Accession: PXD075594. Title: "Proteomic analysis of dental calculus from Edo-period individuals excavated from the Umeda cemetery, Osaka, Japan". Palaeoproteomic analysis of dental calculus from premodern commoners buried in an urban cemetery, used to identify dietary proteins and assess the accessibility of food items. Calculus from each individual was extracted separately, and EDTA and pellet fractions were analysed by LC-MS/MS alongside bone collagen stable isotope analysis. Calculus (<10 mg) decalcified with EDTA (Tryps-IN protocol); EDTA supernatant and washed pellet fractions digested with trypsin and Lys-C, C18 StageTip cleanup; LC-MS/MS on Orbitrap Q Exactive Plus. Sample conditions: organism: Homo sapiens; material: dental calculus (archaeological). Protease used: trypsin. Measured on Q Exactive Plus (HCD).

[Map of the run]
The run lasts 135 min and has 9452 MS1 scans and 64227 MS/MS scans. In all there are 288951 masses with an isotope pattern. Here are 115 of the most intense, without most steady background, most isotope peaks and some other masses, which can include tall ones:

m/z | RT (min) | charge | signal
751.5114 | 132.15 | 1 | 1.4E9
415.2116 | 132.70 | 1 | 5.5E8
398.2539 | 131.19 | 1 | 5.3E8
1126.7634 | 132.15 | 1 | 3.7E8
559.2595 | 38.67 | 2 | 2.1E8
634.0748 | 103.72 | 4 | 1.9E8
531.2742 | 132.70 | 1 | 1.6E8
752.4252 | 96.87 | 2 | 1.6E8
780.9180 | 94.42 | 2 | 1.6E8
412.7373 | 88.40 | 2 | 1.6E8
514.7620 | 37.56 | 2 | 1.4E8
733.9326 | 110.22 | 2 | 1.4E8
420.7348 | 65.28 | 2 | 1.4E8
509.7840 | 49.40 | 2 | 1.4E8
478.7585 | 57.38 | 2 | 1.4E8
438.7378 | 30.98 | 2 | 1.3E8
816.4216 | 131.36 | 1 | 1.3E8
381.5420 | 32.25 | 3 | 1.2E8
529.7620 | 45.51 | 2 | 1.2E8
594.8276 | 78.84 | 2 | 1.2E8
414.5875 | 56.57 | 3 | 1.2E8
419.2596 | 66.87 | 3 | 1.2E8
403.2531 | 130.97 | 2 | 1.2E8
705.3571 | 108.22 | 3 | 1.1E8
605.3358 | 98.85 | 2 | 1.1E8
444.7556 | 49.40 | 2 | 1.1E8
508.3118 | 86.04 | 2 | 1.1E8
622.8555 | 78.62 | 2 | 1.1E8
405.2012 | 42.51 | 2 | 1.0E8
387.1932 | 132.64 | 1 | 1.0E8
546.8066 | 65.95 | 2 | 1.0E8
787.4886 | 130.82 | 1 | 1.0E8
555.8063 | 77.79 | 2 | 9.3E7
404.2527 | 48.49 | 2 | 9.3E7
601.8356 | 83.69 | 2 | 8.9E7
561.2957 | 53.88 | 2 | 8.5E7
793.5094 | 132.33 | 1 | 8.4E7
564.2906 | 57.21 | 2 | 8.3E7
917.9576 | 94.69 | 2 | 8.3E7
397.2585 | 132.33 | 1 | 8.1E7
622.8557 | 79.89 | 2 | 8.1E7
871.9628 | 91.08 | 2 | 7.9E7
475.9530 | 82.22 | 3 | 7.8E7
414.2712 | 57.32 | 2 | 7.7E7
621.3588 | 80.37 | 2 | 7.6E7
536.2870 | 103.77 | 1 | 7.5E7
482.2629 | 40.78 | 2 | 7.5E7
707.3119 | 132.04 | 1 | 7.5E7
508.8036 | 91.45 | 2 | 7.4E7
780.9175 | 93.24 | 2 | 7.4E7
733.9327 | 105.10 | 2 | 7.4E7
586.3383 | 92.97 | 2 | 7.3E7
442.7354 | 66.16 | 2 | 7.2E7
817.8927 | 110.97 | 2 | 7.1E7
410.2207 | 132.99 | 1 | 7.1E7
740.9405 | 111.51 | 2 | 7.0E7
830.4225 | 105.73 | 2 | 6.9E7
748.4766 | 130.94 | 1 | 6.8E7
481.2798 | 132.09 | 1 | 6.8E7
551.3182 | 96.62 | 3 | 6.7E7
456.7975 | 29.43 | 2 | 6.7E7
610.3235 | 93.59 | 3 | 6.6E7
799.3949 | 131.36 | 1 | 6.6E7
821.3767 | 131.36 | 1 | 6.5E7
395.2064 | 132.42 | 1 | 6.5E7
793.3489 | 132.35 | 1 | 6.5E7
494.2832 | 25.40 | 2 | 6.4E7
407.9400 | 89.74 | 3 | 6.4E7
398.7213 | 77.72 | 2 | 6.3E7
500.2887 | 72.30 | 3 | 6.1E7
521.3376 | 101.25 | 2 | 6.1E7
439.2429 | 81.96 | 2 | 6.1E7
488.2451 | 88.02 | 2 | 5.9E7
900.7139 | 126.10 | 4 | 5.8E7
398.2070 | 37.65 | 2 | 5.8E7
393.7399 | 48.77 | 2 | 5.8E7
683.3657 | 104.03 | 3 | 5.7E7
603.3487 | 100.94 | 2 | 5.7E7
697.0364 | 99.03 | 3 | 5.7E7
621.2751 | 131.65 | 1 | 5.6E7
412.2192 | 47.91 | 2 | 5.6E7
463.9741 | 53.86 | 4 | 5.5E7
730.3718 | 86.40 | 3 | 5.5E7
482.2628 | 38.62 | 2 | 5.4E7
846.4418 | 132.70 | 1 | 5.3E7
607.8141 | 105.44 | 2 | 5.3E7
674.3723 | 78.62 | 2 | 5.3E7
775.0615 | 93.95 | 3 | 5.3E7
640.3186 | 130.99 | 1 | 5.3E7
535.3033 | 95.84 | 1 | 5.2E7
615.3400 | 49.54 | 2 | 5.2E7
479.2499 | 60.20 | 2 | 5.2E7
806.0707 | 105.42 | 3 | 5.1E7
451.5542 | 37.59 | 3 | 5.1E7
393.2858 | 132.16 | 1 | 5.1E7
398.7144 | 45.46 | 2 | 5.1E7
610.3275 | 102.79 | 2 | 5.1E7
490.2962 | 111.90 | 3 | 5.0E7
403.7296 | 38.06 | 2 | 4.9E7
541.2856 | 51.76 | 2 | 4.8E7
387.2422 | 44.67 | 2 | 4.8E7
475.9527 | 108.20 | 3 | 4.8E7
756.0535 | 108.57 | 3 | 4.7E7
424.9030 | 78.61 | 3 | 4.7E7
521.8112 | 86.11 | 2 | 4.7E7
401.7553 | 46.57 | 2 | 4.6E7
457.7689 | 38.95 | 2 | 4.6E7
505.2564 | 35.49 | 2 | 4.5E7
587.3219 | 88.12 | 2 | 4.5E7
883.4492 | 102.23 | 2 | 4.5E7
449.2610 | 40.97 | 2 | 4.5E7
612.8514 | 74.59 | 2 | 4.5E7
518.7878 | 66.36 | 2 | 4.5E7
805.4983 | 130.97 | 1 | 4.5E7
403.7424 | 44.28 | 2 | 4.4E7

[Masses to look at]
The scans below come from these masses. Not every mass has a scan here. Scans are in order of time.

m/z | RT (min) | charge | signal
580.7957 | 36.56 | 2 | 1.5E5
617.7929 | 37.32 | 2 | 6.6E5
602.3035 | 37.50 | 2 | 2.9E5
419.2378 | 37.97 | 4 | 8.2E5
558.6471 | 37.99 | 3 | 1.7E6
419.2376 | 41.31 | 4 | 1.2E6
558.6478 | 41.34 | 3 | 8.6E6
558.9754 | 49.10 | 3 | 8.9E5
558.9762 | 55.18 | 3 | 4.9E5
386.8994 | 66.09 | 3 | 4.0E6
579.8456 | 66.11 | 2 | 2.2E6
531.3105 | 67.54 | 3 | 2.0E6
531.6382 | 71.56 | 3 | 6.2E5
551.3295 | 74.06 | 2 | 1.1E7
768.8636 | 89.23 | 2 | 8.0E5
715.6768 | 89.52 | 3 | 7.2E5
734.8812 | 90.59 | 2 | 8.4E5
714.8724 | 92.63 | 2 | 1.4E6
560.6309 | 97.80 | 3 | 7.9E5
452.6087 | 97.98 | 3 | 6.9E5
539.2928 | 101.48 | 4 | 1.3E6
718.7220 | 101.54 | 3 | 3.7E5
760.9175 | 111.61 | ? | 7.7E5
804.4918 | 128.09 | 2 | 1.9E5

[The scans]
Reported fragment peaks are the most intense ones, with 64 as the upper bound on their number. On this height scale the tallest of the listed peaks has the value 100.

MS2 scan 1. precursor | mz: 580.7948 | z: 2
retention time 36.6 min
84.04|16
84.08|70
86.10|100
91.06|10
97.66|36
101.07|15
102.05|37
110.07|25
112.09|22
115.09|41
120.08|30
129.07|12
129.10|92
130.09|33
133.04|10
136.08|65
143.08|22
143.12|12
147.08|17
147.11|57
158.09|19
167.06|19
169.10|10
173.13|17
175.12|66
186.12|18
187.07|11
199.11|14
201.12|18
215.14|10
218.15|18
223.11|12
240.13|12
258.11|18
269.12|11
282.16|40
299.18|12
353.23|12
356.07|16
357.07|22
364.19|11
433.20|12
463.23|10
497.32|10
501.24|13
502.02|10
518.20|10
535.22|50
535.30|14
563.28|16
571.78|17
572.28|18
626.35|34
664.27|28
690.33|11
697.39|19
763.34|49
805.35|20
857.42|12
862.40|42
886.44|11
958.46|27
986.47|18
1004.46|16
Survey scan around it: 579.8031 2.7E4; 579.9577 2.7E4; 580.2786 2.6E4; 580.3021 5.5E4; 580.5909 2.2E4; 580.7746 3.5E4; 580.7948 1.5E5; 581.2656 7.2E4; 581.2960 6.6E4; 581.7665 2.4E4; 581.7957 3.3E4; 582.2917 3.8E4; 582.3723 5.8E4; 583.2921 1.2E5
Possible peptides: {"AARVVEAC(+57.02)ER": "99%"}
What each peak is: 175.12 [y1 +R], 535.22 [y4 +AC(+57.02)E], 664.27 [y5 +E], 763.34 [y6 +V], 862.40 [y7 +V], 143.08 [b2 +AA], 299.18 [b3 +R], 497.32 [b5 +VV], 626.35 [b6 +E], 697.39 [b7 +A], 857.42 [b8 +C(+57.02)], 986.47 [b9 +E], 158.09 [y1-NH3], 518.20 [y4-NH3], 501.24 [y8-NH3++], 282.16 [b3-NH3], 115.09 [a2], 571.78 [precursor-H2O++], 572.28 [precursor-NH3++], 84.04 [E-H2O immonium], 102.05 [E immonium], 112.09 [R-NH3 immonium], 133.04 [C(cam) immonium]

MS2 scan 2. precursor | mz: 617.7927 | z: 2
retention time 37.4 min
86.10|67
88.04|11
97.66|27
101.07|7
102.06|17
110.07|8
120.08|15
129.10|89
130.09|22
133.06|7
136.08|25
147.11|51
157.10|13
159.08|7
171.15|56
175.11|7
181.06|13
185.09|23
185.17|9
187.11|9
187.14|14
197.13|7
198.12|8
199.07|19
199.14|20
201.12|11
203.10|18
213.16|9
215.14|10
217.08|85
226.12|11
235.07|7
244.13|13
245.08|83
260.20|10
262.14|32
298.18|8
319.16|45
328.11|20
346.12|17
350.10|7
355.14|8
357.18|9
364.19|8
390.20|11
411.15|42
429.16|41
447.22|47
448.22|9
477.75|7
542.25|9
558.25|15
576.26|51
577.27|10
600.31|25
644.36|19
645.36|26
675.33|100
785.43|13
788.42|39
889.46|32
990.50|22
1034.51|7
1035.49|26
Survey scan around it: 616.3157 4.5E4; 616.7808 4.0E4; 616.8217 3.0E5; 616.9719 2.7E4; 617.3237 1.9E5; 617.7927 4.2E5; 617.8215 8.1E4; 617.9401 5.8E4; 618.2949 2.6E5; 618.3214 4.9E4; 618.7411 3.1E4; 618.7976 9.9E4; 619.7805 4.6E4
Possible peptides: {"DETTLVEGAGDK": "99%"}
What each peak is: 147.11 [y1 +K], 262.14 [y2 +D], 319.16 [y3 +G], 390.20 [y4 +A], 447.22 [y5 +G], 576.26 [y6 +E], 675.33 [y7 +V], 788.42 [y8 +L], 889.46 [y9 +T], 990.50 [y10 +T], 245.08 [b2 +DE], 346.12 [b3 +T], 129.10 [y1-H2O], 130.09 [y1-NH3], 244.13 [y2-H2O], 558.25 [y6-H2O], 328.11 [b3-H2O], 429.16 [b4-H2O], 542.25 [b5-H2O], 88.04 [a1], 217.08 [a2], 175.11 [int TT-CO], 185.09 [int TT-H2O], 185.17 [int LV-CO], 187.14 [int TL-CO], 197.13 [int TL-H2O], 203.10 [int TT], 213.16 [int LV], 215.14 [int TL], 357.18 [int VEGA], 86.10 [L/I immonium], 102.06 [E immonium]

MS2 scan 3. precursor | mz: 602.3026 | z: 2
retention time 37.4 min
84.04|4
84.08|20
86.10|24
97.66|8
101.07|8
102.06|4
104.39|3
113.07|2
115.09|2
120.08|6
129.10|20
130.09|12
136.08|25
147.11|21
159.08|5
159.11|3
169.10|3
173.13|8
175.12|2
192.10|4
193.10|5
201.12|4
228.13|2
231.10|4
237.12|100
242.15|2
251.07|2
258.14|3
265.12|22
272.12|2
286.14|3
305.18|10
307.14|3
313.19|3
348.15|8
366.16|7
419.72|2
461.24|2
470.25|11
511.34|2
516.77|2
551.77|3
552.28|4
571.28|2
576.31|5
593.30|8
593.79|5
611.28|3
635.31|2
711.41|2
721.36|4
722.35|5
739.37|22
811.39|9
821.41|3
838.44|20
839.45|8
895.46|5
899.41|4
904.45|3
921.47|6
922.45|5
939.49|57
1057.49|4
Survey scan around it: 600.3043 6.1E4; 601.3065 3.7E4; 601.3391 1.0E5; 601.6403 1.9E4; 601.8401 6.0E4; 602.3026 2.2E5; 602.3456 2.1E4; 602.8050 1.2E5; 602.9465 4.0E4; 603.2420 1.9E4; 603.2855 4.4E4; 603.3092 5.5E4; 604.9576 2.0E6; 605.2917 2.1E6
Possible peptides: {"TYTVYRDGTK": "99%"}
What each peak is: 147.11 [y1 +K], 305.18 [y3 +GT], 576.31 [y5 +RD], 739.37 [y6 +Y], 838.44 [y7 +V], 419.72 [y7++], 939.49 [y8 +T], 470.25 [y8++], 551.77 [y9++ +Y], 265.12 [b2 +TY], 366.16 [b3 +T], 899.41 [b7], 1057.49 [b9 +GT], 129.10 [y1-H2O], 130.09 [y1-NH3], 721.36 [y6-H2O], 722.35 [y6-NH3], 821.41 [y7-NH3], 922.45 [y8-NH3], 461.24 [y8-H2O++], 348.15 [b3-H2O], 237.12 [a2], 593.30 [precursor-H2O++], 593.79 [precursor-NH3++], 159.08 [int GT], 173.13 [int TV-CO], 201.12 [int TV], 84.08 [K-NH3 immonium], 136.08 [Y immonium], 552.28 [y9++ iso1]

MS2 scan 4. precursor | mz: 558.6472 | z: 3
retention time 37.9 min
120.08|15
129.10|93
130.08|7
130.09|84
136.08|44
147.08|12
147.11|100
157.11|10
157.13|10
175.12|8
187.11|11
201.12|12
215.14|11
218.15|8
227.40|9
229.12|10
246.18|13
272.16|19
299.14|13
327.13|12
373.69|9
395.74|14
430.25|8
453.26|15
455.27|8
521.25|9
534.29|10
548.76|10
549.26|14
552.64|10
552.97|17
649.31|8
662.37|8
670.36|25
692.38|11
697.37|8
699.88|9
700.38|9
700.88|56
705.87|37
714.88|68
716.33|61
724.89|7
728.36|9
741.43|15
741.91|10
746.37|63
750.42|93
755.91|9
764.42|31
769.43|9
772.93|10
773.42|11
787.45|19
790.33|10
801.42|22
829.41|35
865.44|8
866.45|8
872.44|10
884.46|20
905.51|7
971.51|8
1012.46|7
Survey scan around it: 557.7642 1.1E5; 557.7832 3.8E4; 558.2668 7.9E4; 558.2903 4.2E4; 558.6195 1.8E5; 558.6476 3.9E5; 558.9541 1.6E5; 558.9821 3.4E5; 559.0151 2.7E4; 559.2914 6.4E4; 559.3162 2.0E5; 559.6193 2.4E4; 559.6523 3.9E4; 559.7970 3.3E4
Possible peptides: {"RQAVTNVDRTISSVK": "55%", "RQAVTNVDRTLSSVK": "30%"}
What each peak is for the leading candidate: 147.11 [y1 +K], 246.18 [y2 +V], 395.74 [y7++], 905.51 [y8 +D], 453.26 [y8++], 455.27 [b4], 670.36 [b6 +TN], 769.43 [b7 +V], 884.46 [b8 +D], 714.88 [b13++], 764.42 [b14++ +V], 129.10 [y1-H2O], 130.09 [y1-NH3], 750.42 [y14-H2O++], 866.45 [b8-H2O], 662.37 [b12-H2O++], 705.87 [b13-H2O++], 755.91 [b14-NH3++], 552.64 [precursor-H2O+++], 552.97 [precursor-NH3+++], 187.11 [int SV], 201.12 [int VT], 215.14 [int TI], 272.16 [int AVT]

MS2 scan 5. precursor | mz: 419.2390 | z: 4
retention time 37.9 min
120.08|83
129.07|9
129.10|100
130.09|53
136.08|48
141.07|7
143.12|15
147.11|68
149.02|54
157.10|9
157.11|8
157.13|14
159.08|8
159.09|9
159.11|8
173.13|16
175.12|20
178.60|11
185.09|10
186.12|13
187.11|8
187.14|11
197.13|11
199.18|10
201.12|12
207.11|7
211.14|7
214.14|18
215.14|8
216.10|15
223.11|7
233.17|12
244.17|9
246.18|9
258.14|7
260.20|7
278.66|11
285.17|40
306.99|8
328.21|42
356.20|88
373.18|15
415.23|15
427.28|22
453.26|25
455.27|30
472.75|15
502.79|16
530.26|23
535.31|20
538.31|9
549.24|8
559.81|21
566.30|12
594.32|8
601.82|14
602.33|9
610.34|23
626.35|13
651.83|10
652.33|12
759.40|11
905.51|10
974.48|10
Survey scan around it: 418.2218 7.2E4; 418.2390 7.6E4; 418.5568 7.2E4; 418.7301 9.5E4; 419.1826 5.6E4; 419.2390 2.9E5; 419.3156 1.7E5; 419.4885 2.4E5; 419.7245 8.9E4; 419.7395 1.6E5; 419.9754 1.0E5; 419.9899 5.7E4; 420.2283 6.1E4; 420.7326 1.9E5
Possible peptides: {"RQAVTNVDRTISSVK": "65%", "RQAVTNVDRTLSSVK": "35%"}
What each peak is for the leading candidate: 147.11 [y1 +K], 246.18 [y2 +V], 905.51 [y8], 453.26 [y8++], 502.79 [y9++ +V], 559.81 [y10++ +N], 610.34 [y11++ +T], 285.17 [b2 +RQ], 356.20 [b3 +A], 178.60 [b3++], 455.27 [b4 +V], 278.66 [b5++ +T], 129.10 [y1-H2O], 130.09 [y1-NH3], 601.82 [y11-NH3++], 538.31 [b5-H2O], 328.21 [a3], 427.28 [a4], 373.18 [int DRT]

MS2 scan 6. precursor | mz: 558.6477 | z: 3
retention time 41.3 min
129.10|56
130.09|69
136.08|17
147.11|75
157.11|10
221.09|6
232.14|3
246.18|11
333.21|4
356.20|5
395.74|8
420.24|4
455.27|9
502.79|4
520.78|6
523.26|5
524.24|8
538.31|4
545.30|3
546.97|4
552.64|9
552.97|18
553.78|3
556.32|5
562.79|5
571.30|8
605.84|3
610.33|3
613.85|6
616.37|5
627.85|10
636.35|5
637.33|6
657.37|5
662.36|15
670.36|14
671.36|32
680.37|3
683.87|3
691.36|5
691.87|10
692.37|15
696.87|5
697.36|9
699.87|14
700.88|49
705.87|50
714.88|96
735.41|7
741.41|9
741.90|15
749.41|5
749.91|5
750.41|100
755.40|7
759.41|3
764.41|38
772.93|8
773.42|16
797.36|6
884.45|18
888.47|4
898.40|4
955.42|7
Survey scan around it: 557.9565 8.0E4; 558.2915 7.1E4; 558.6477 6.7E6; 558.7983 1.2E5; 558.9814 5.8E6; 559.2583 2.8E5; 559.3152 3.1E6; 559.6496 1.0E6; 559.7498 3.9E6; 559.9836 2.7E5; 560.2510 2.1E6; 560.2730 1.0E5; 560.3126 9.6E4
Possible peptides: {"RQAVTNVDRTISSVK": "65%", "RQAVTNVDRTLSSVK": "35%"}
What each peak is for the leading candidate: 147.11 [y1 +K], 246.18 [y2 +V], 333.21 [y3 +S], 420.24 [y4 +S], 395.74 [y7++ +RTI], 502.79 [y9++ +VD], 610.33 [y11++ +TN], 759.41 [y14++ +QAV], 356.20 [b3 +RQA], 455.27 [b4 +V], 556.32 [b5 +T], 670.36 [b6 +N], 884.45 [b8 +VD], 520.78 [b9++ +R], 571.30 [b10++ +T], 627.85 [b11++ +I], 671.36 [b12++ +S], 714.88 [b13++ +S], 764.41 [b14++ +V], 129.10 [y1-H2O], 130.09 [y1-NH3], 888.47 [y8-NH3], 750.41 [y14-H2O++], 538.31 [b5-H2O], 562.79 [b10-NH3++], 662.36 [b12-H2O++], 705.87 [b13-H2O++], 755.40 [b14-H2O++], 552.64 [precursor-H2O+++], 552.97 [precursor-NH3+++]

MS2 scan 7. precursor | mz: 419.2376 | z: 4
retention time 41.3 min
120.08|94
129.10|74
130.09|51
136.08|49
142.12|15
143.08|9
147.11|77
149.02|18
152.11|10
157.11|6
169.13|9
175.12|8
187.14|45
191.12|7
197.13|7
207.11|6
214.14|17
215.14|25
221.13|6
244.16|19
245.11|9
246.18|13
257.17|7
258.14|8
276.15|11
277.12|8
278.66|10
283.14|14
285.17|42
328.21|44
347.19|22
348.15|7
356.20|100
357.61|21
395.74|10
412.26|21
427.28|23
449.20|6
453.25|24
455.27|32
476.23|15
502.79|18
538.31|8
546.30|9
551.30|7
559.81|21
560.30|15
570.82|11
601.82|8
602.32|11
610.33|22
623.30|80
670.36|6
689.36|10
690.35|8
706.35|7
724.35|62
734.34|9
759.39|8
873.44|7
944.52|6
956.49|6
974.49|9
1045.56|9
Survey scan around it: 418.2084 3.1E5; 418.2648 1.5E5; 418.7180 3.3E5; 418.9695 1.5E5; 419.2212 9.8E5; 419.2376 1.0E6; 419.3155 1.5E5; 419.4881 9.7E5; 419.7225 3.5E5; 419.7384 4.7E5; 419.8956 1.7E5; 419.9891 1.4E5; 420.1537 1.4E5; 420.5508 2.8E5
Possible peptides: {"RQAVTNVDRTISSVK": "65%", "RQAVTNVDRTLSSVK": "35%"}
What each peak is for the leading candidate: 147.11 [y1 +K], 246.18 [y2 +V], 395.74 [y7++], 453.25 [y8++ +D], 502.79 [y9++ +V], 559.81 [y10++ +N], 610.33 [y11++ +T], 285.17 [b2 +RQ], 356.20 [b3 +A], 455.27 [b4 +V], 278.66 [b5++ +T], 670.36 [b6 +N], 129.10 [y1-H2O], 130.09 [y1-NH3], 551.30 [y10-NH3++], 601.82 [y11-NH3++], 538.31 [b5-H2O], 257.17 [a2], 328.21 [a3], 427.28 [a4], 602.32 [y11-NH3++ iso1]

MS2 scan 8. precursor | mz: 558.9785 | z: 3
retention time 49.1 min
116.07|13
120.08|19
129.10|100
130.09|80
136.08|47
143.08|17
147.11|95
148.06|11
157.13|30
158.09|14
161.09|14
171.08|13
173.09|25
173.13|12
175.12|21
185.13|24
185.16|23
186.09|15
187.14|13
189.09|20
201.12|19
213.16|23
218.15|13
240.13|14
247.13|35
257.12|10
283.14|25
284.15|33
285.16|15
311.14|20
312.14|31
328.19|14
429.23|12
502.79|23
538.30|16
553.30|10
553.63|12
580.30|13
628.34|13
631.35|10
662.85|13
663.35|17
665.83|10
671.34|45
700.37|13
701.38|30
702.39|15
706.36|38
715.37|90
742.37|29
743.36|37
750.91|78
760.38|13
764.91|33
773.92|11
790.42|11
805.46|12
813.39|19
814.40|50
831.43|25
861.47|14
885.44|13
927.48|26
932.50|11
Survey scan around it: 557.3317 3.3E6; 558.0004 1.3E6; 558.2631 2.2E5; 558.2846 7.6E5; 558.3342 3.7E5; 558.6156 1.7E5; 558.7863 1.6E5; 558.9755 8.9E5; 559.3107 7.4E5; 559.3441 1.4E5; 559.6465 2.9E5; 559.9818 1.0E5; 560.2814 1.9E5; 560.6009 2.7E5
Possible peptides: {"RQAVTN(+0.98)VDRTISSVK": "35%", "RQAVTN(+0.98)VDRTLSSVK": "20%", "other": "45%"}
What each peak is for the leading candidate: 147.11 [y1 +K], 502.79 [y9++], 285.16 [b2 +RQ], 671.34 [b6], 885.44 [b8 +VD], 628.34 [b11++ +RTI], 715.37 [b13++ +SS], 764.91 [b14++ +V], 129.10 [y1-H2O], 130.09 [y1-NH3], 750.91 [y14-H2O++], 662.85 [b12-H2O++], 663.35 [b12-NH3++], 706.36 [b13-H2O++], 553.30 [precursor-NH3+++]

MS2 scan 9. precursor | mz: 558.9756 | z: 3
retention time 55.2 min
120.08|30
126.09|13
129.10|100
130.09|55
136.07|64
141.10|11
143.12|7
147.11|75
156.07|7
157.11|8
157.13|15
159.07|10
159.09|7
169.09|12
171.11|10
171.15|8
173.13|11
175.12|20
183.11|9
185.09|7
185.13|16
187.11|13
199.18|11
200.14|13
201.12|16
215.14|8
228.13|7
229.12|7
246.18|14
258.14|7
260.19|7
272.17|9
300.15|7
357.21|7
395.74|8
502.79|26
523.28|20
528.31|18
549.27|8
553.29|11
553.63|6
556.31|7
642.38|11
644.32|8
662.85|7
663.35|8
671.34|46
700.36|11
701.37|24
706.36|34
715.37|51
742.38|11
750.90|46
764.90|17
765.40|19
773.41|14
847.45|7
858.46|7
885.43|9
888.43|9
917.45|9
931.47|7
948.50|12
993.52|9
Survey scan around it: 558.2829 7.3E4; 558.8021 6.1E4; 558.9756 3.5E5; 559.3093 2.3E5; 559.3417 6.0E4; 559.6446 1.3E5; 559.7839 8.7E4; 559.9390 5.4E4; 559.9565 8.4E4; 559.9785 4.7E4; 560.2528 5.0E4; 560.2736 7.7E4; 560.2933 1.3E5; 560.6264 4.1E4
Possible peptides: {"RQAVTN(+0.98)VDRTISSVK": "45%", "RQAVTN(+0.98)VDRTLSSVK": "25%", "other": "30%"}
What each peak is for the leading candidate: 147.11 [y1 +K], 246.18 [y2 +V], 395.74 [y7++], 502.79 [y9++ +VD], 556.31 [b5], 671.34 [b6 +N(+0.98)], 885.43 [b8 +VD], 715.37 [b13++], 764.90 [b14++ +V], 129.10 [y1-H2O], 130.09 [y1-NH3], 750.90 [y14-H2O++], 662.85 [b12-H2O++], 663.35 [b12-NH3++], 706.36 [b13-H2O++], 765.40 [b14++ iso1]

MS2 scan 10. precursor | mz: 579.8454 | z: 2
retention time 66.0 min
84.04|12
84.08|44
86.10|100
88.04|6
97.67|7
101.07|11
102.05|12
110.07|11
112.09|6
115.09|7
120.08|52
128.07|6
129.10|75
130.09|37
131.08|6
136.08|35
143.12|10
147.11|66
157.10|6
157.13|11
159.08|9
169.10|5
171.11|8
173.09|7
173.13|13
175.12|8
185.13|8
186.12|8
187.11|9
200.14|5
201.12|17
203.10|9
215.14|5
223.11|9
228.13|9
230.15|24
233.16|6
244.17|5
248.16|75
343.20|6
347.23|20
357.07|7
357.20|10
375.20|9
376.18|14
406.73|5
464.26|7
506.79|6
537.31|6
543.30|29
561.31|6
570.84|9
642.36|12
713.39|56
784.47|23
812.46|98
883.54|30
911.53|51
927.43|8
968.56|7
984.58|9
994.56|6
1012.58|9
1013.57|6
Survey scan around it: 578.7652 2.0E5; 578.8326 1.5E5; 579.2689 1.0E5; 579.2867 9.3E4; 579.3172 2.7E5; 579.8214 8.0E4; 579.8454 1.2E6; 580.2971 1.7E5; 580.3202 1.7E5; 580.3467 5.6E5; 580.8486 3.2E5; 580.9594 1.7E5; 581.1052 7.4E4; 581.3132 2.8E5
Possible peptides: {"SARDVLAVVTK": "99%"}
What each peak is: 147.11 [y1 +K], 248.16 [y2 +T], 347.23 [y3 +V], 159.08 [b2 +SA], 642.36 [b6], 713.39 [b7 +A], 357.20 [b7++], 812.46 [b8 +V], 406.73 [b8++], 911.53 [b9 +V], 1012.58 [b10 +T], 506.79 [b10++], 129.10 [y1-H2O], 130.09 [y1-NH3], 230.15 [y2-H2O], 131.08 [a2], 784.47 [a8], 883.54 [a9], 984.58 [a10], 570.84 [precursor-H2O++], 143.12 [int AV-CO], 157.13 [int LA-CO], 171.11 [int AV], 173.13 [int VT-CO], 185.13 [int LA], 201.12 [int VT], 84.08 [K-NH3 immonium], 86.10 [L/I immonium], 88.04 [D immonium], 112.09 [R-NH3 immonium]

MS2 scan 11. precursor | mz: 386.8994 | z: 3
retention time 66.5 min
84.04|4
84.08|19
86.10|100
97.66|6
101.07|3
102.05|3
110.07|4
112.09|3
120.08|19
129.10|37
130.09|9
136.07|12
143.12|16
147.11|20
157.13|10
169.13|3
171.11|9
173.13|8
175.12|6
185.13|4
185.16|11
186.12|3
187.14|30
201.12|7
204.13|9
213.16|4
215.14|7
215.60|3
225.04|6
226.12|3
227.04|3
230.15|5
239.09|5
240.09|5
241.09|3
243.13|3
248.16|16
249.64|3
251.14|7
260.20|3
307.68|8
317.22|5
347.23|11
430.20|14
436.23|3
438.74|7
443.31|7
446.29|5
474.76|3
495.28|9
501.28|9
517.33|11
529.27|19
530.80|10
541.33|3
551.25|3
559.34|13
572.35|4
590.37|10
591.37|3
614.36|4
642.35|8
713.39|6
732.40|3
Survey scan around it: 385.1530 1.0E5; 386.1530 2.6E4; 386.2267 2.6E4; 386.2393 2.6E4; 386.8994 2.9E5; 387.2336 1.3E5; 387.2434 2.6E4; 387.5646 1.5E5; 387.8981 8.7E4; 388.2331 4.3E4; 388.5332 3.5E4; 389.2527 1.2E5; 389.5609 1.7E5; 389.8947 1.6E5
The same neutral mass as scan 10, at another charge and at about the same time. Shared peaks include scan 10's b6, b7, y1, y2 and y3.
Possible peptides: {"SARDVLAVVTK": "99%"}
What each peak is: 147.11 [y1 +K], 248.16 [y2 +T], 347.23 [y3 +V], 446.29 [y4 +V], 517.33 [y5 +A], 430.20 [b4], 215.60 [b4++], 529.27 [b5 +V], 642.35 [b6 +L], 713.39 [b7 +A], 129.10 [y1-H2O], 130.09 [y1-NH3], 230.15 [y2-H2O], 215.14 [y4-NH3++], 501.28 [a5], 614.36 [a6], 84.08 [K-NH3 immonium], 86.10 [L/I immonium], 112.09 [R-NH3 immonium]

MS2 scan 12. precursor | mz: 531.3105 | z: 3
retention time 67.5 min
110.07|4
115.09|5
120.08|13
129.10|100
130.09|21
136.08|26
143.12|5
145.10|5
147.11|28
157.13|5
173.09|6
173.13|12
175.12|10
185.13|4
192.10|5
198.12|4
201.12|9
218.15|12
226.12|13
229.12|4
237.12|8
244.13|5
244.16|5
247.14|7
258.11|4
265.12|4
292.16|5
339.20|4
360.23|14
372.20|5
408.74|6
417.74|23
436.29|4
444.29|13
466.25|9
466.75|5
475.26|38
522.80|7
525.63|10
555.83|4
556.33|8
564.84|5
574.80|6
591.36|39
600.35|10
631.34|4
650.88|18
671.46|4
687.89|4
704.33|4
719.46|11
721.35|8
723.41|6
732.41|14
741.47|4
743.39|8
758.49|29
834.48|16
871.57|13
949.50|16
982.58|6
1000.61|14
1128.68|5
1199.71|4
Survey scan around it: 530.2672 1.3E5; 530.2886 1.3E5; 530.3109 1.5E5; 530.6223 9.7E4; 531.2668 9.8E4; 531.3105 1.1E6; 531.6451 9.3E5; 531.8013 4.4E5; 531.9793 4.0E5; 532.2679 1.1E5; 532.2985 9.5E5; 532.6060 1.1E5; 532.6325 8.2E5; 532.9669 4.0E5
Possible peptides: {"KYTAQEISARILAK": "99%"}
What each peak is: 147.11 [y1 +K], 218.15 [y2 +A], 671.46 [y6], 758.49 [y7 +S], 871.57 [y8 +I], 436.29 [y8++], 1000.61 [y9 +E], 1128.68 [y10 +Q], 564.84 [y10++], 1199.71 [y11 +A], 600.35 [y11++], 650.88 [y12++ +T], 732.41 [y13++ +Y], 292.16 [b2 +KY], 721.35 [b6], 574.80 [b10++], 631.34 [b11++ +I], 687.89 [b12++ +L], 723.41 [b13++ +A], 129.10 [y1-H2O], 130.09 [y1-NH3], 201.12 [y2-NH3], 555.83 [y10-H2O++], 556.33 [y10-NH3++], 704.33 [b6-NH3], 525.63 [precursor-NH3+++], 145.10 [int TA-CO], 157.13 [int LA-CO], 173.09 [int TA], 185.13 [int LA], 237.12 [int YT-CO], 258.11 [int QE], 265.12 [int YT], 136.08 [Y immonium]

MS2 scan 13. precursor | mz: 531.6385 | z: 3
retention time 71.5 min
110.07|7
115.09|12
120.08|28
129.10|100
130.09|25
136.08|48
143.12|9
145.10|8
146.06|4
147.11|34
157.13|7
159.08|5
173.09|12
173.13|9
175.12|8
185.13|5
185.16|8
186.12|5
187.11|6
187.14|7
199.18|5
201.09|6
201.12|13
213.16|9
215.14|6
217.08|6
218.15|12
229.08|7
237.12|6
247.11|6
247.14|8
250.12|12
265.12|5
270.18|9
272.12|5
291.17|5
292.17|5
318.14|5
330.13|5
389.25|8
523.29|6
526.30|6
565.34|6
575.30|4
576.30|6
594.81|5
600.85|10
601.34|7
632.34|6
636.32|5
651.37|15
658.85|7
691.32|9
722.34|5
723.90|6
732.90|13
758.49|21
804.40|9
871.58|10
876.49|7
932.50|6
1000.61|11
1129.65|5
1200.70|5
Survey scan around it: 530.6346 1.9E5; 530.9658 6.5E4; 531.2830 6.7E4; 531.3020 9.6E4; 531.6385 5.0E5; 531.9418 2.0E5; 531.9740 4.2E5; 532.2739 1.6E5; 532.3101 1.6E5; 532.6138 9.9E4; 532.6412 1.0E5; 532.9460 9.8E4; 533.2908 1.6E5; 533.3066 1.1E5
Relative to scan 12, this peptide measures about 0.98 Da heavier. Recurring here: scan 12's b2, y1, y2, y7, y8 and y9. Shifted by that mass, divided by the ion's charge: that scan's b6 to 722.34, b10++ to 575.30, b13++ to 723.90, y10 to 1129.65, y10++ to 565.34.
Possible peptides: {"KYTAQ(+0.98)EISARILAK": "99%"}
What each peak is: 147.11 [y1 +K], 218.15 [y2 +A], 758.49 [y7], 871.58 [y8 +I], 1000.61 [y9 +E], 1129.65 [y10 +Q(+0.98)], 565.34 [y10++], 1200.70 [y11 +A], 600.85 [y11++], 651.37 [y12++ +T], 732.90 [y13++ +Y], 292.17 [b2 +KY], 722.34 [b6], 575.30 [b10++], 723.90 [b13++ +ILA], 129.10 [y1-H2O], 130.09 [y1-NH3], 201.12 [y2-NH3], 330.13 [int AQ(+0.98)E], 136.08 [Y immonium]

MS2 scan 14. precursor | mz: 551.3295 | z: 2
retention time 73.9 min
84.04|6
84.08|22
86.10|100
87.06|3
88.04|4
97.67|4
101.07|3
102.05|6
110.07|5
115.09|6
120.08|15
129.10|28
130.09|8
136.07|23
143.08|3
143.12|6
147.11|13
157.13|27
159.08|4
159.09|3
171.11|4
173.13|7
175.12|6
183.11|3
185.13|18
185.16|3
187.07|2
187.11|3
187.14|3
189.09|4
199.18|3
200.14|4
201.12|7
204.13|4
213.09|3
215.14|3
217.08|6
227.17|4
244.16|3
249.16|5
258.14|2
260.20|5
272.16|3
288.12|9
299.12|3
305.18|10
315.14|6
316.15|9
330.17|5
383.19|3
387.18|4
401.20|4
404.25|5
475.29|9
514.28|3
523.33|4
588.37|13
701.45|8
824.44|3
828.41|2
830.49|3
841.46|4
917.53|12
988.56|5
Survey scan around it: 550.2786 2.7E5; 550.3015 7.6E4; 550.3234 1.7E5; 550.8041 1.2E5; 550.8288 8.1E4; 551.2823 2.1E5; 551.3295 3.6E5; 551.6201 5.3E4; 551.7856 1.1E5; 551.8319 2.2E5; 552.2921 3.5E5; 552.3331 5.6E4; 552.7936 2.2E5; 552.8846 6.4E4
Possible peptides: {"LASEIIAVTGK": "99%"}
What each peak is: 147.11 [y1 +K], 204.13 [y2 +G], 305.18 [y3 +T], 404.25 [y4 +V], 475.29 [y5 +A], 588.37 [y6 +I], 701.45 [y7 +I], 830.49 [y8 +E], 917.53 [y9 +S], 988.56 [y10 +A], 185.13 [b2 +LA], 272.16 [b3 +S], 401.20 [b4 +E], 514.28 [b5 +I], 129.10 [y1-H2O], 130.09 [y1-NH3], 187.11 [y2-NH3], 383.19 [b4-H2O], 157.13 [a2], 244.16 [a3], 143.12 [int AV-CO], 159.08 [int AS], 171.11 [int AV], 173.13 [int VT-CO], 183.11 [int VT-H2O], 189.09 [int SE-CO], 199.18 [int II-CO], 201.12 [int VT], 217.08 [int SE], 227.17 [int II], 258.14 [int VTG], 288.12 [int ASE], 330.17 [int SEI], 84.04 [E-H2O immonium], 84.08 [K-NH3 immonium], 86.10 [L/I immonium], 102.05 [E immonium]

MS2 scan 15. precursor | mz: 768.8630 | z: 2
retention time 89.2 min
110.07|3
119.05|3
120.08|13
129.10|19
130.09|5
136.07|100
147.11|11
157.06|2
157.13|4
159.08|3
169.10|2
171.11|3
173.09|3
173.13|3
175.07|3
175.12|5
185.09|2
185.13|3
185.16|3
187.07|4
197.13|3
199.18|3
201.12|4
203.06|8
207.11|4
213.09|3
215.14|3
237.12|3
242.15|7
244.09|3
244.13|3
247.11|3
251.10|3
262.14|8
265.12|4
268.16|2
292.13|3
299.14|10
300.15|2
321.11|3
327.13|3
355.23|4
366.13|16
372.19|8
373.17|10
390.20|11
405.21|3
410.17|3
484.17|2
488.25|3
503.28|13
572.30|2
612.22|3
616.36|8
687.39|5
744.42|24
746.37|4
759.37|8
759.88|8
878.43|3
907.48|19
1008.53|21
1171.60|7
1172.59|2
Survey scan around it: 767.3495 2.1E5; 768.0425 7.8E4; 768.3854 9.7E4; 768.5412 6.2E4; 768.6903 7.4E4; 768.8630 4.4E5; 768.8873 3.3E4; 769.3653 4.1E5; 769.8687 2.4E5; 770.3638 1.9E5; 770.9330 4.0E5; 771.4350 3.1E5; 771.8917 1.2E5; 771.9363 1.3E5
Possible peptides: {"SDYYTYGALLQDK": "99%"}
What each peak is: 147.11 [y1 +K], 262.14 [y2 +D], 390.20 [y3 +Q], 503.28 [y4 +L], 616.36 [y5 +L], 687.39 [y6 +A], 744.42 [y7 +G], 907.48 [y8 +Y], 1008.53 [y9 +T], 1171.60 [y10 +Y], 203.06 [b2 +SD], 366.13 [b3 +Y], 129.10 [y1-H2O], 130.09 [y1-NH3], 244.13 [y2-H2O], 372.19 [y3-H2O], 373.17 [y3-NH3], 612.22 [b5-H2O], 175.07 [a2], 157.13 [int AL-CO], 185.13 [int AL], 237.12 [int YT-CO], 242.15 [int LQ], 244.09 [int QD], 247.11 [int YT-H2O], 265.12 [int YT], 292.13 [int YGA], 299.14 [int YY-CO], 327.13 [int YY], 355.23 [int LLQ], 405.21 [int YGAL], 136.07 [Y immonium]

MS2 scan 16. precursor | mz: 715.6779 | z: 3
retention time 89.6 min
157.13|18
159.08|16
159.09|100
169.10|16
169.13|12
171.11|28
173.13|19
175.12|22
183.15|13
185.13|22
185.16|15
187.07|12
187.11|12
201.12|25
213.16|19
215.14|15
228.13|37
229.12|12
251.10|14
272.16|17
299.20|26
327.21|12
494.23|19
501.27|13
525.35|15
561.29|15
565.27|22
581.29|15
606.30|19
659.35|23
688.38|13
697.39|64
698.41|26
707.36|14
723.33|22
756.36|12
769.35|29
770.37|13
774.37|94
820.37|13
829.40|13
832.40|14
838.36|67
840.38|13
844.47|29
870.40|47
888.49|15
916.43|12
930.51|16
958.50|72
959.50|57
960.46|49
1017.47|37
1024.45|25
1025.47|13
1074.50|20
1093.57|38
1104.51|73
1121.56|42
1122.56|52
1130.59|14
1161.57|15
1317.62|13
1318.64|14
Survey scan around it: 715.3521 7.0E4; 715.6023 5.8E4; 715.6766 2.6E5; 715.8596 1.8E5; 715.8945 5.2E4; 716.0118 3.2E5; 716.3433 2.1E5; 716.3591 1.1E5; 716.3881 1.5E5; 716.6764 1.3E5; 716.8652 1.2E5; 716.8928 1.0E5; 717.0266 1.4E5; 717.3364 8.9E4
Possible peptides: {"AVRVVGDFNYWDGTATAM(+15.99)R": "99%"}
What each peak is: 175.12 [y1 +R], 494.23 [y4 +TAM(+15.99)], 565.27 [y5 +A], 723.33 [y7 +GT], 838.36 [y8 +D], 1024.45 [y9 +W], 171.11 [b2 +AV], 525.35 [b5 +RVV], 697.39 [b7 +GD], 844.47 [b8 +F], 958.50 [b9 +N], 1121.56 [b10 +Y], 561.29 [b10++], 501.27 [y5-CH4SO], 774.37 [y8-CH4SO], 930.51 [a9], 1093.57 [a10], 159.09 [W immonium], 1122.56 [b10 iso1]

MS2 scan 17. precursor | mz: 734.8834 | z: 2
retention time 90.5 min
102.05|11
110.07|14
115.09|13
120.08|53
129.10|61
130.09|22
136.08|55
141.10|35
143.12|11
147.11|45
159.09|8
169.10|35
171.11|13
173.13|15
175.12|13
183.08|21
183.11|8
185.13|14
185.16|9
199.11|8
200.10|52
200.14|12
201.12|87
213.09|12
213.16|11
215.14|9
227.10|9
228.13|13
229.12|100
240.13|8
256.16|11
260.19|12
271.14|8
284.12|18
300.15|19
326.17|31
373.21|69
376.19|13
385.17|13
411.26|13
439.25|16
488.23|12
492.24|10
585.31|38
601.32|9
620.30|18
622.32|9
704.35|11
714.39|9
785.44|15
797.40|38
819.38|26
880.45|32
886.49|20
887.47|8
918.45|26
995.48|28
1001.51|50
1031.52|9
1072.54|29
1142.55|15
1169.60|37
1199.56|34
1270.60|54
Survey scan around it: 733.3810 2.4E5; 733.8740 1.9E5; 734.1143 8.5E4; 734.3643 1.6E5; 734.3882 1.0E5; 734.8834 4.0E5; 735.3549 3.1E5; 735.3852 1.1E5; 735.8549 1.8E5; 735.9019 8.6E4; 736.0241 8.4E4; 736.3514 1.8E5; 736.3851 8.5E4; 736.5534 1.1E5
Possible peptides: {"DLAPADTALLDPEK": "99%"}
What each peak is: 147.11 [y1 +K], 373.21 [y3 +PE], 488.23 [y4 +D], 601.32 [y5 +L], 714.39 [y6 +L], 785.44 [y7 +A], 886.49 [y8 +T], 1001.51 [y9 +D], 1072.54 [y10 +A], 1169.60 [y11 +P], 585.31 [y11++], 229.12 [b2 +DL], 300.15 [b3 +A], 129.10 [y1-H2O], 130.09 [y1-NH3], 201.12 [a2], 240.13 [int APA], 284.12 [int PAD], 326.17 [int LDP], 385.17 [int PADT], 439.25 [int LLDP], 102.05 [E immonium]

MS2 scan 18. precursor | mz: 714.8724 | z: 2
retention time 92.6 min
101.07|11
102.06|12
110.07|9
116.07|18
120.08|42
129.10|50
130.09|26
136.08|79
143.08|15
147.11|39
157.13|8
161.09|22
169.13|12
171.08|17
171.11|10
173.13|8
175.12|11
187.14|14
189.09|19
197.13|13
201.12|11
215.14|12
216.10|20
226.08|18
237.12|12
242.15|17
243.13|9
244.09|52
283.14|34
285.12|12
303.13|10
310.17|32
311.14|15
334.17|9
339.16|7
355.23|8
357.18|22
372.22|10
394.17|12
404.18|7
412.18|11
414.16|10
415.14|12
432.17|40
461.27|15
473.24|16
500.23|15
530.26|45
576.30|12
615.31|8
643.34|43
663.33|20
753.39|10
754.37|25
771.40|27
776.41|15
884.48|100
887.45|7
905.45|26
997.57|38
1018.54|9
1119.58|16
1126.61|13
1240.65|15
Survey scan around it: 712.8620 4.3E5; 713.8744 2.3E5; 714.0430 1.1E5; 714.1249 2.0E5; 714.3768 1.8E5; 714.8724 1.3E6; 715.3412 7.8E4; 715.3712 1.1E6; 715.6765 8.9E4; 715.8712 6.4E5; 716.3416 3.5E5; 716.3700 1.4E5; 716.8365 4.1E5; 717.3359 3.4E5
Possible peptides: {"STNEILQLGYYK": "99%"}
What each peak is: 147.11 [y1 +K], 310.17 [y2 +Y], 473.24 [y3 +Y], 530.26 [y4 +G], 643.34 [y5 +L], 771.40 [y6 +Q], 884.48 [y7 +L], 997.57 [y8 +I], 1126.61 [y9 +E], 1240.65 [y10 +N], 189.09 [b2 +ST], 303.13 [b3 +N], 432.17 [b4 +E], 129.10 [y1-H2O], 130.09 [y1-NH3], 754.37 [y6-NH3], 171.08 [b2-H2O], 285.12 [b3-H2O], 414.16 [b4-H2O], 415.14 [b4-NH3], 161.09 [a2], 404.18 [a4], 171.11 [int LG], 215.14 [int EI-CO], 216.10 [int TN], 226.08 [int NE-H2O], 242.15 [int LQ], 243.13 [int EI], 244.09 [int NE], 334.17 [int LGY], 339.16 [int NEI-H2O], 355.23 [int ILQ], 357.18 [int NEI], 101.07 [Q immonium], 102.06 [E immonium], 136.08 [Y immonium]

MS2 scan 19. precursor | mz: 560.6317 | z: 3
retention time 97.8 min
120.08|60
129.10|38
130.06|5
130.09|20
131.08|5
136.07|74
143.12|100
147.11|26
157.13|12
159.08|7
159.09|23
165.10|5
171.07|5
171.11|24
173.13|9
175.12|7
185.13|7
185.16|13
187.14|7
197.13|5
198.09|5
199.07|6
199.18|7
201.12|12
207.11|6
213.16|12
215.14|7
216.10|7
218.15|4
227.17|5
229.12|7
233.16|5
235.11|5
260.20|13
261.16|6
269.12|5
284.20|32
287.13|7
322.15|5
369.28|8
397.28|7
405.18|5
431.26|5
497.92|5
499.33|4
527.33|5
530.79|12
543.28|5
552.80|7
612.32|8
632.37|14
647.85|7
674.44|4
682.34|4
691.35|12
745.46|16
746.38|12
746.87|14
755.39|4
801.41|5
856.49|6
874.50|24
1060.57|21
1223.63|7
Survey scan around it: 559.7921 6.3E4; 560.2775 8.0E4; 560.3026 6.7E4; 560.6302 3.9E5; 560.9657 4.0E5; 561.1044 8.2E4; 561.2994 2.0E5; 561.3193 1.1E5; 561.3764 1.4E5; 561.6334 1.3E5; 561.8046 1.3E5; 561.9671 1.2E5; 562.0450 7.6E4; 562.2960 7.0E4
Possible peptides: {"GIQSAYWEISRELK": "99%"}
What each peak is: 147.11 [y1 +K], 260.20 [y2 +L], 632.37 [y5 +SRE], 745.46 [y6 +I], 874.50 [y7 +E], 1060.57 [y8 +W], 530.79 [y8++], 1223.63 [y9 +Y], 612.32 [y9++], 647.85 [y10++ +A], 691.35 [y11++ +S], 755.39 [y12++ +Q], 171.11 [b2 +GI], 129.10 [y1-H2O], 130.09 [y1-NH3], 527.33 [y4-H2O], 856.49 [y7-H2O], 682.34 [y11-H2O++], 746.38 [y12-H2O++], 746.87 [y12-NH3++], 143.12 [a2], 131.08 [int SA-CO], 159.08 [int SA], 173.13 [int IS-CO], 198.09 [int QS-H2O], 201.12 [int IS], 207.11 [int AY-CO], 216.10 [int QS], 235.11 [int AY], 269.12 [int QSA-H2O], 287.13 [int QSA], 136.07 [Y immonium], 159.09 [W immonium]

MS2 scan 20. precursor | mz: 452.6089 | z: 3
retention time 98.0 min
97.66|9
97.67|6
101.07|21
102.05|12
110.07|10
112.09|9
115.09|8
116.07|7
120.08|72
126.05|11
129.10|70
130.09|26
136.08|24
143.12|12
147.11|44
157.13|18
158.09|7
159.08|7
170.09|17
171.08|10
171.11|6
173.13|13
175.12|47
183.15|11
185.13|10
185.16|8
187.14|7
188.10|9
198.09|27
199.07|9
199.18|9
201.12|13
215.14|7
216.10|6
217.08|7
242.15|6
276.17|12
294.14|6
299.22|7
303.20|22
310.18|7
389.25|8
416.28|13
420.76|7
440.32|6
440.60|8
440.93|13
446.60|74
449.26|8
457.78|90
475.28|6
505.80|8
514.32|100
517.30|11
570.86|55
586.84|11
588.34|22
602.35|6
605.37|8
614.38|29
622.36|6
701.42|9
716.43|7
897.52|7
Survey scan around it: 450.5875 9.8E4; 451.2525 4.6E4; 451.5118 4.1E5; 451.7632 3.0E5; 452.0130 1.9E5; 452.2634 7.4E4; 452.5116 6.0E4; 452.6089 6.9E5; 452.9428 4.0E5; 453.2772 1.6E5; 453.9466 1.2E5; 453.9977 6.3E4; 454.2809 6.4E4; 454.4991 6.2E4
Possible peptides: {"QSILGRIAQLTR": "99%"}
What each peak is: 175.12 [y1 +R], 276.17 [y2 +T], 389.25 [y3 +L], 517.30 [y4 +Q], 588.34 [y5 +A], 457.78 [y8++ +GRI], 514.32 [y9++ +L], 570.86 [y10++ +I], 614.38 [y11++ +S], 216.10 [b2 +QS], 158.09 [y1-NH3], 420.76 [y7-NH3++], 897.52 [y8-NH3], 449.26 [y8-NH3++], 505.80 [y9-NH3++], 605.37 [y11-H2O++], 198.09 [b2-H2O], 199.07 [b2-NH3], 475.28 [b9-H2O++], 101.07 [a1], 188.10 [a2], 446.60 [precursor-H2O+++], 143.12 [int LG-CO], 157.13 [int IA-CO], 171.11 [int LG], 173.13 [int SI-CO], 185.13 [int IA], 187.14 [int LT-CO], 201.12 [int SI], 215.14 [int LT], 242.15 [int QL], 112.09 [R-NH3 immonium]

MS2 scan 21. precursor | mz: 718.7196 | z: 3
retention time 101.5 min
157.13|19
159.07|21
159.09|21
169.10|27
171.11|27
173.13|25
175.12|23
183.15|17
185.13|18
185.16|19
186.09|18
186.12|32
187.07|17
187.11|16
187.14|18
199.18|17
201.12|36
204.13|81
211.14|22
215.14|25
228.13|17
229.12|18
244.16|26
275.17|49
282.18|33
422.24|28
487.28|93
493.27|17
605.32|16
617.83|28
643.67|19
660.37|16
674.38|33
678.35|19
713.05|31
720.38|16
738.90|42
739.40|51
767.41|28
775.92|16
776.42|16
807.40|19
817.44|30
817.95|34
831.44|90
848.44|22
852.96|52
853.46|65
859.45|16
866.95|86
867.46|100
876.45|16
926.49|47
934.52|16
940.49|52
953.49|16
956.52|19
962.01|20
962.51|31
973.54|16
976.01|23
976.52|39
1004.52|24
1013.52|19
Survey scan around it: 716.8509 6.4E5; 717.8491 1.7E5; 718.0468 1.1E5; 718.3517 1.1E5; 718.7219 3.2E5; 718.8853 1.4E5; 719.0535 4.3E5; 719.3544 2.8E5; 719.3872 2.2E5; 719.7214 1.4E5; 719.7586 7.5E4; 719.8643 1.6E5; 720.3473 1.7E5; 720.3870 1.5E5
Possible peptides: {"FRLSRVVDFNIEGQAFAGK": "99%"}
What each peak is: 204.13 [y2 +GK], 275.17 [y3 +A], 422.24 [y4 +F], 493.27 [y5 +A], 678.35 [y7 +GQ], 807.40 [y8 +E], 487.28 [b8++], 617.83 [b10++ +FN], 674.38 [b11++ +I], 738.90 [b12++ +E], 767.41 [b13++ +G], 831.44 [b14++ +Q], 866.95 [b15++ +A], 940.49 [b16++ +F], 976.01 [b17++ +A], 1004.52 [b18++ +G], 186.12 [y2-H2O], 187.11 [y2-NH3], 956.52 [b8-NH3], 713.05 [precursor-NH3+++], 739.40 [b12++ iso1], 867.46 [b15++ iso1], 976.52 [b17++ iso1]

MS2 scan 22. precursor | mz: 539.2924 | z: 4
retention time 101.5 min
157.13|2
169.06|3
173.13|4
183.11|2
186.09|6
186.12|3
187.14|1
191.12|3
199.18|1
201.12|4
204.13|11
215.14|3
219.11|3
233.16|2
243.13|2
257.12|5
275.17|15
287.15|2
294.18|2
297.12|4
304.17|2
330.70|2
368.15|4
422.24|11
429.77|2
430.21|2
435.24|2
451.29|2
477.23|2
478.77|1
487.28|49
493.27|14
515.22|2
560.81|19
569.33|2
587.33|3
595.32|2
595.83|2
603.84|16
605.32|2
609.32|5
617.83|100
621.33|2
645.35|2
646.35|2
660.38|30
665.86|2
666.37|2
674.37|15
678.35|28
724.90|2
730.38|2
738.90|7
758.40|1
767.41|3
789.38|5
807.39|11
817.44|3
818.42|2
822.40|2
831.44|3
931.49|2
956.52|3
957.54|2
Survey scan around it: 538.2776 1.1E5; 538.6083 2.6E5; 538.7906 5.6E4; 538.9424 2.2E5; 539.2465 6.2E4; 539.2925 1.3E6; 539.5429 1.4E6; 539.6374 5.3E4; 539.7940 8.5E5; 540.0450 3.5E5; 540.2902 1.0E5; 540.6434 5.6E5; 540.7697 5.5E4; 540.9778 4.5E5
Same neutral mass as scan 21, at another charge and at about the same time. The peaks in common include that scan's b13++, b14++, y2, y3, y4, y5, y7 and y8.
Possible peptides: {"FRLSRVVDFNIEGQAFAGK": "99%"}
What each peak is: 204.13 [y2 +GK], 275.17 [y3 +A], 422.24 [y4 +F], 493.27 [y5 +A], 621.33 [y6 +Q], 678.35 [y7 +G], 807.39 [y8 +E], 304.17 [b2 +FR], 330.70 [b5++ +LSR], 429.77 [b7++ +VV], 487.28 [b8++ +D], 560.81 [b9++ +F], 617.83 [b10++ +N], 674.37 [b11++ +I], 738.90 [b12++ +E], 767.41 [b13++ +G], 831.44 [b14++ +Q], 186.12 [y2-H2O], 789.38 [y8-H2O], 287.15 [b2-NH3], 956.52 [b8-NH3], 478.77 [b8-NH3++], 609.32 [b10-NH3++], 665.86 [b11-NH3++], 730.38 [b12-NH3++], 758.40 [b13-H2O++], 931.49 [b16-H2O++], 173.13 [int LS-CO], 183.11 [int LS-H2O], 186.09 [int GQ], 191.12 [int AF-CO], 201.12 [int LS], 215.14 [int IE-CO], 219.11 [int AF], 243.13 [int IE], 257.12 [int GQA], 666.37 [b11-NH3++ iso1]

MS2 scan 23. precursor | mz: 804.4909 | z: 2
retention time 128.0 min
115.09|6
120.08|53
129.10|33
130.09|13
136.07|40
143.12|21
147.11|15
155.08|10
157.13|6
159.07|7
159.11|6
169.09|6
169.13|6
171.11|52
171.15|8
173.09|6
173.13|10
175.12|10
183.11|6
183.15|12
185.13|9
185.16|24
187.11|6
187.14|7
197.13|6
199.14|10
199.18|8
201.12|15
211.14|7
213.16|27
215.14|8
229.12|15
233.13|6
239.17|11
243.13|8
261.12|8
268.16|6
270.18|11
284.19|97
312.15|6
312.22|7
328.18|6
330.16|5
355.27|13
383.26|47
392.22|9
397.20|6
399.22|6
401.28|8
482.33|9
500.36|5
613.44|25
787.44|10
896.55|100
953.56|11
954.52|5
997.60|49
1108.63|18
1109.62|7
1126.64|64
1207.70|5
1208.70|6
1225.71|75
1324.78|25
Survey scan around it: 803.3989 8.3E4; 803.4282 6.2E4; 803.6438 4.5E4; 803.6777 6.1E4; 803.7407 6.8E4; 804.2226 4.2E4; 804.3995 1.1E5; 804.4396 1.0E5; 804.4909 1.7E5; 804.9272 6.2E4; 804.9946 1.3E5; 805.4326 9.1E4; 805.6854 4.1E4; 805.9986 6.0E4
Possible peptides: {"AVIVVETPADIVRLL": "99%"}
What each peak is: 401.28 [y3 +RLL], 500.36 [y4 +V], 613.44 [y5 +I], 896.55 [y8 +PAD], 997.60 [y9 +T], 1126.64 [y10 +E], 1225.71 [y11 +V], 1324.78 [y12 +V], 171.11 [b2 +AV], 284.19 [b3 +I], 383.26 [b4 +V], 482.33 [b5 +V], 1109.62 [y10-NH3], 143.12 [a2], 355.27 [a4], 169.09 [int PA], 171.15 [int VV-CO], 185.16 [int VI-CO], 199.14 [int VV], 201.12 [int VE-CO], 213.16 [int VI], 229.12 [int VE], 312.15 [int VET-H2O], 312.22 [int VIV], 328.18 [int VVE], 330.16 [int VET], 397.20 [int PADI], 399.22 [int ADIV]

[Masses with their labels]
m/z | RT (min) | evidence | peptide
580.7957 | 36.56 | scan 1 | AARVVEAC(+57.02)ER
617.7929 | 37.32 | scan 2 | DETTLVEGAGDK
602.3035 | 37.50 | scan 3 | TYTVYRDGTK
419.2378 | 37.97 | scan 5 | RQAVTNVDRTISSVK (I or L uncertain)
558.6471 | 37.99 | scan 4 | RQAVTNVDRTISSVK (I or L uncertain)
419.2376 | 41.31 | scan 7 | RQAVTNVDRTISSVK (I or L uncertain)
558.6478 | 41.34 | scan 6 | RQAVTNVDRTISSVK (I or L uncertain)
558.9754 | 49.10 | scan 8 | RQAVTN(+0.98)VDRTISSVK (only a guess)
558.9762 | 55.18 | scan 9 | RQAVTN(+0.98)VDRTISSVK (only a guess)
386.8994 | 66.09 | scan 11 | SARDVLAVVTK
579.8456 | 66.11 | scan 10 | SARDVLAVVTK
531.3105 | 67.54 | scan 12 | KYTAQEISARILAK
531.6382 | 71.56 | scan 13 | KYTAQ(+0.98)EISARILAK
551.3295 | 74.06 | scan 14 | LASEIIAVTGK
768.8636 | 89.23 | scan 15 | SDYYTYGALLQDK
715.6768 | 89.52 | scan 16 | AVRVVGDFNYWDGTATAM(+15.99)R
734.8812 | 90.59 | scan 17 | DLAPADTALLDPEK
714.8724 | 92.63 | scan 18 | STNEILQLGYYK
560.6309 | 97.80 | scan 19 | GIQSAYWEISRELK
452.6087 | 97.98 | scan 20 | QSILGRIAQLTR
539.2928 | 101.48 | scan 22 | FRLSRVVDFNIEGQAFAGK
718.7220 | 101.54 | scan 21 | FRLSRVVDFNIEGQAFAGK
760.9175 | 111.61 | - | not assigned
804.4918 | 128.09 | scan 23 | AVIVVETPADIVRLL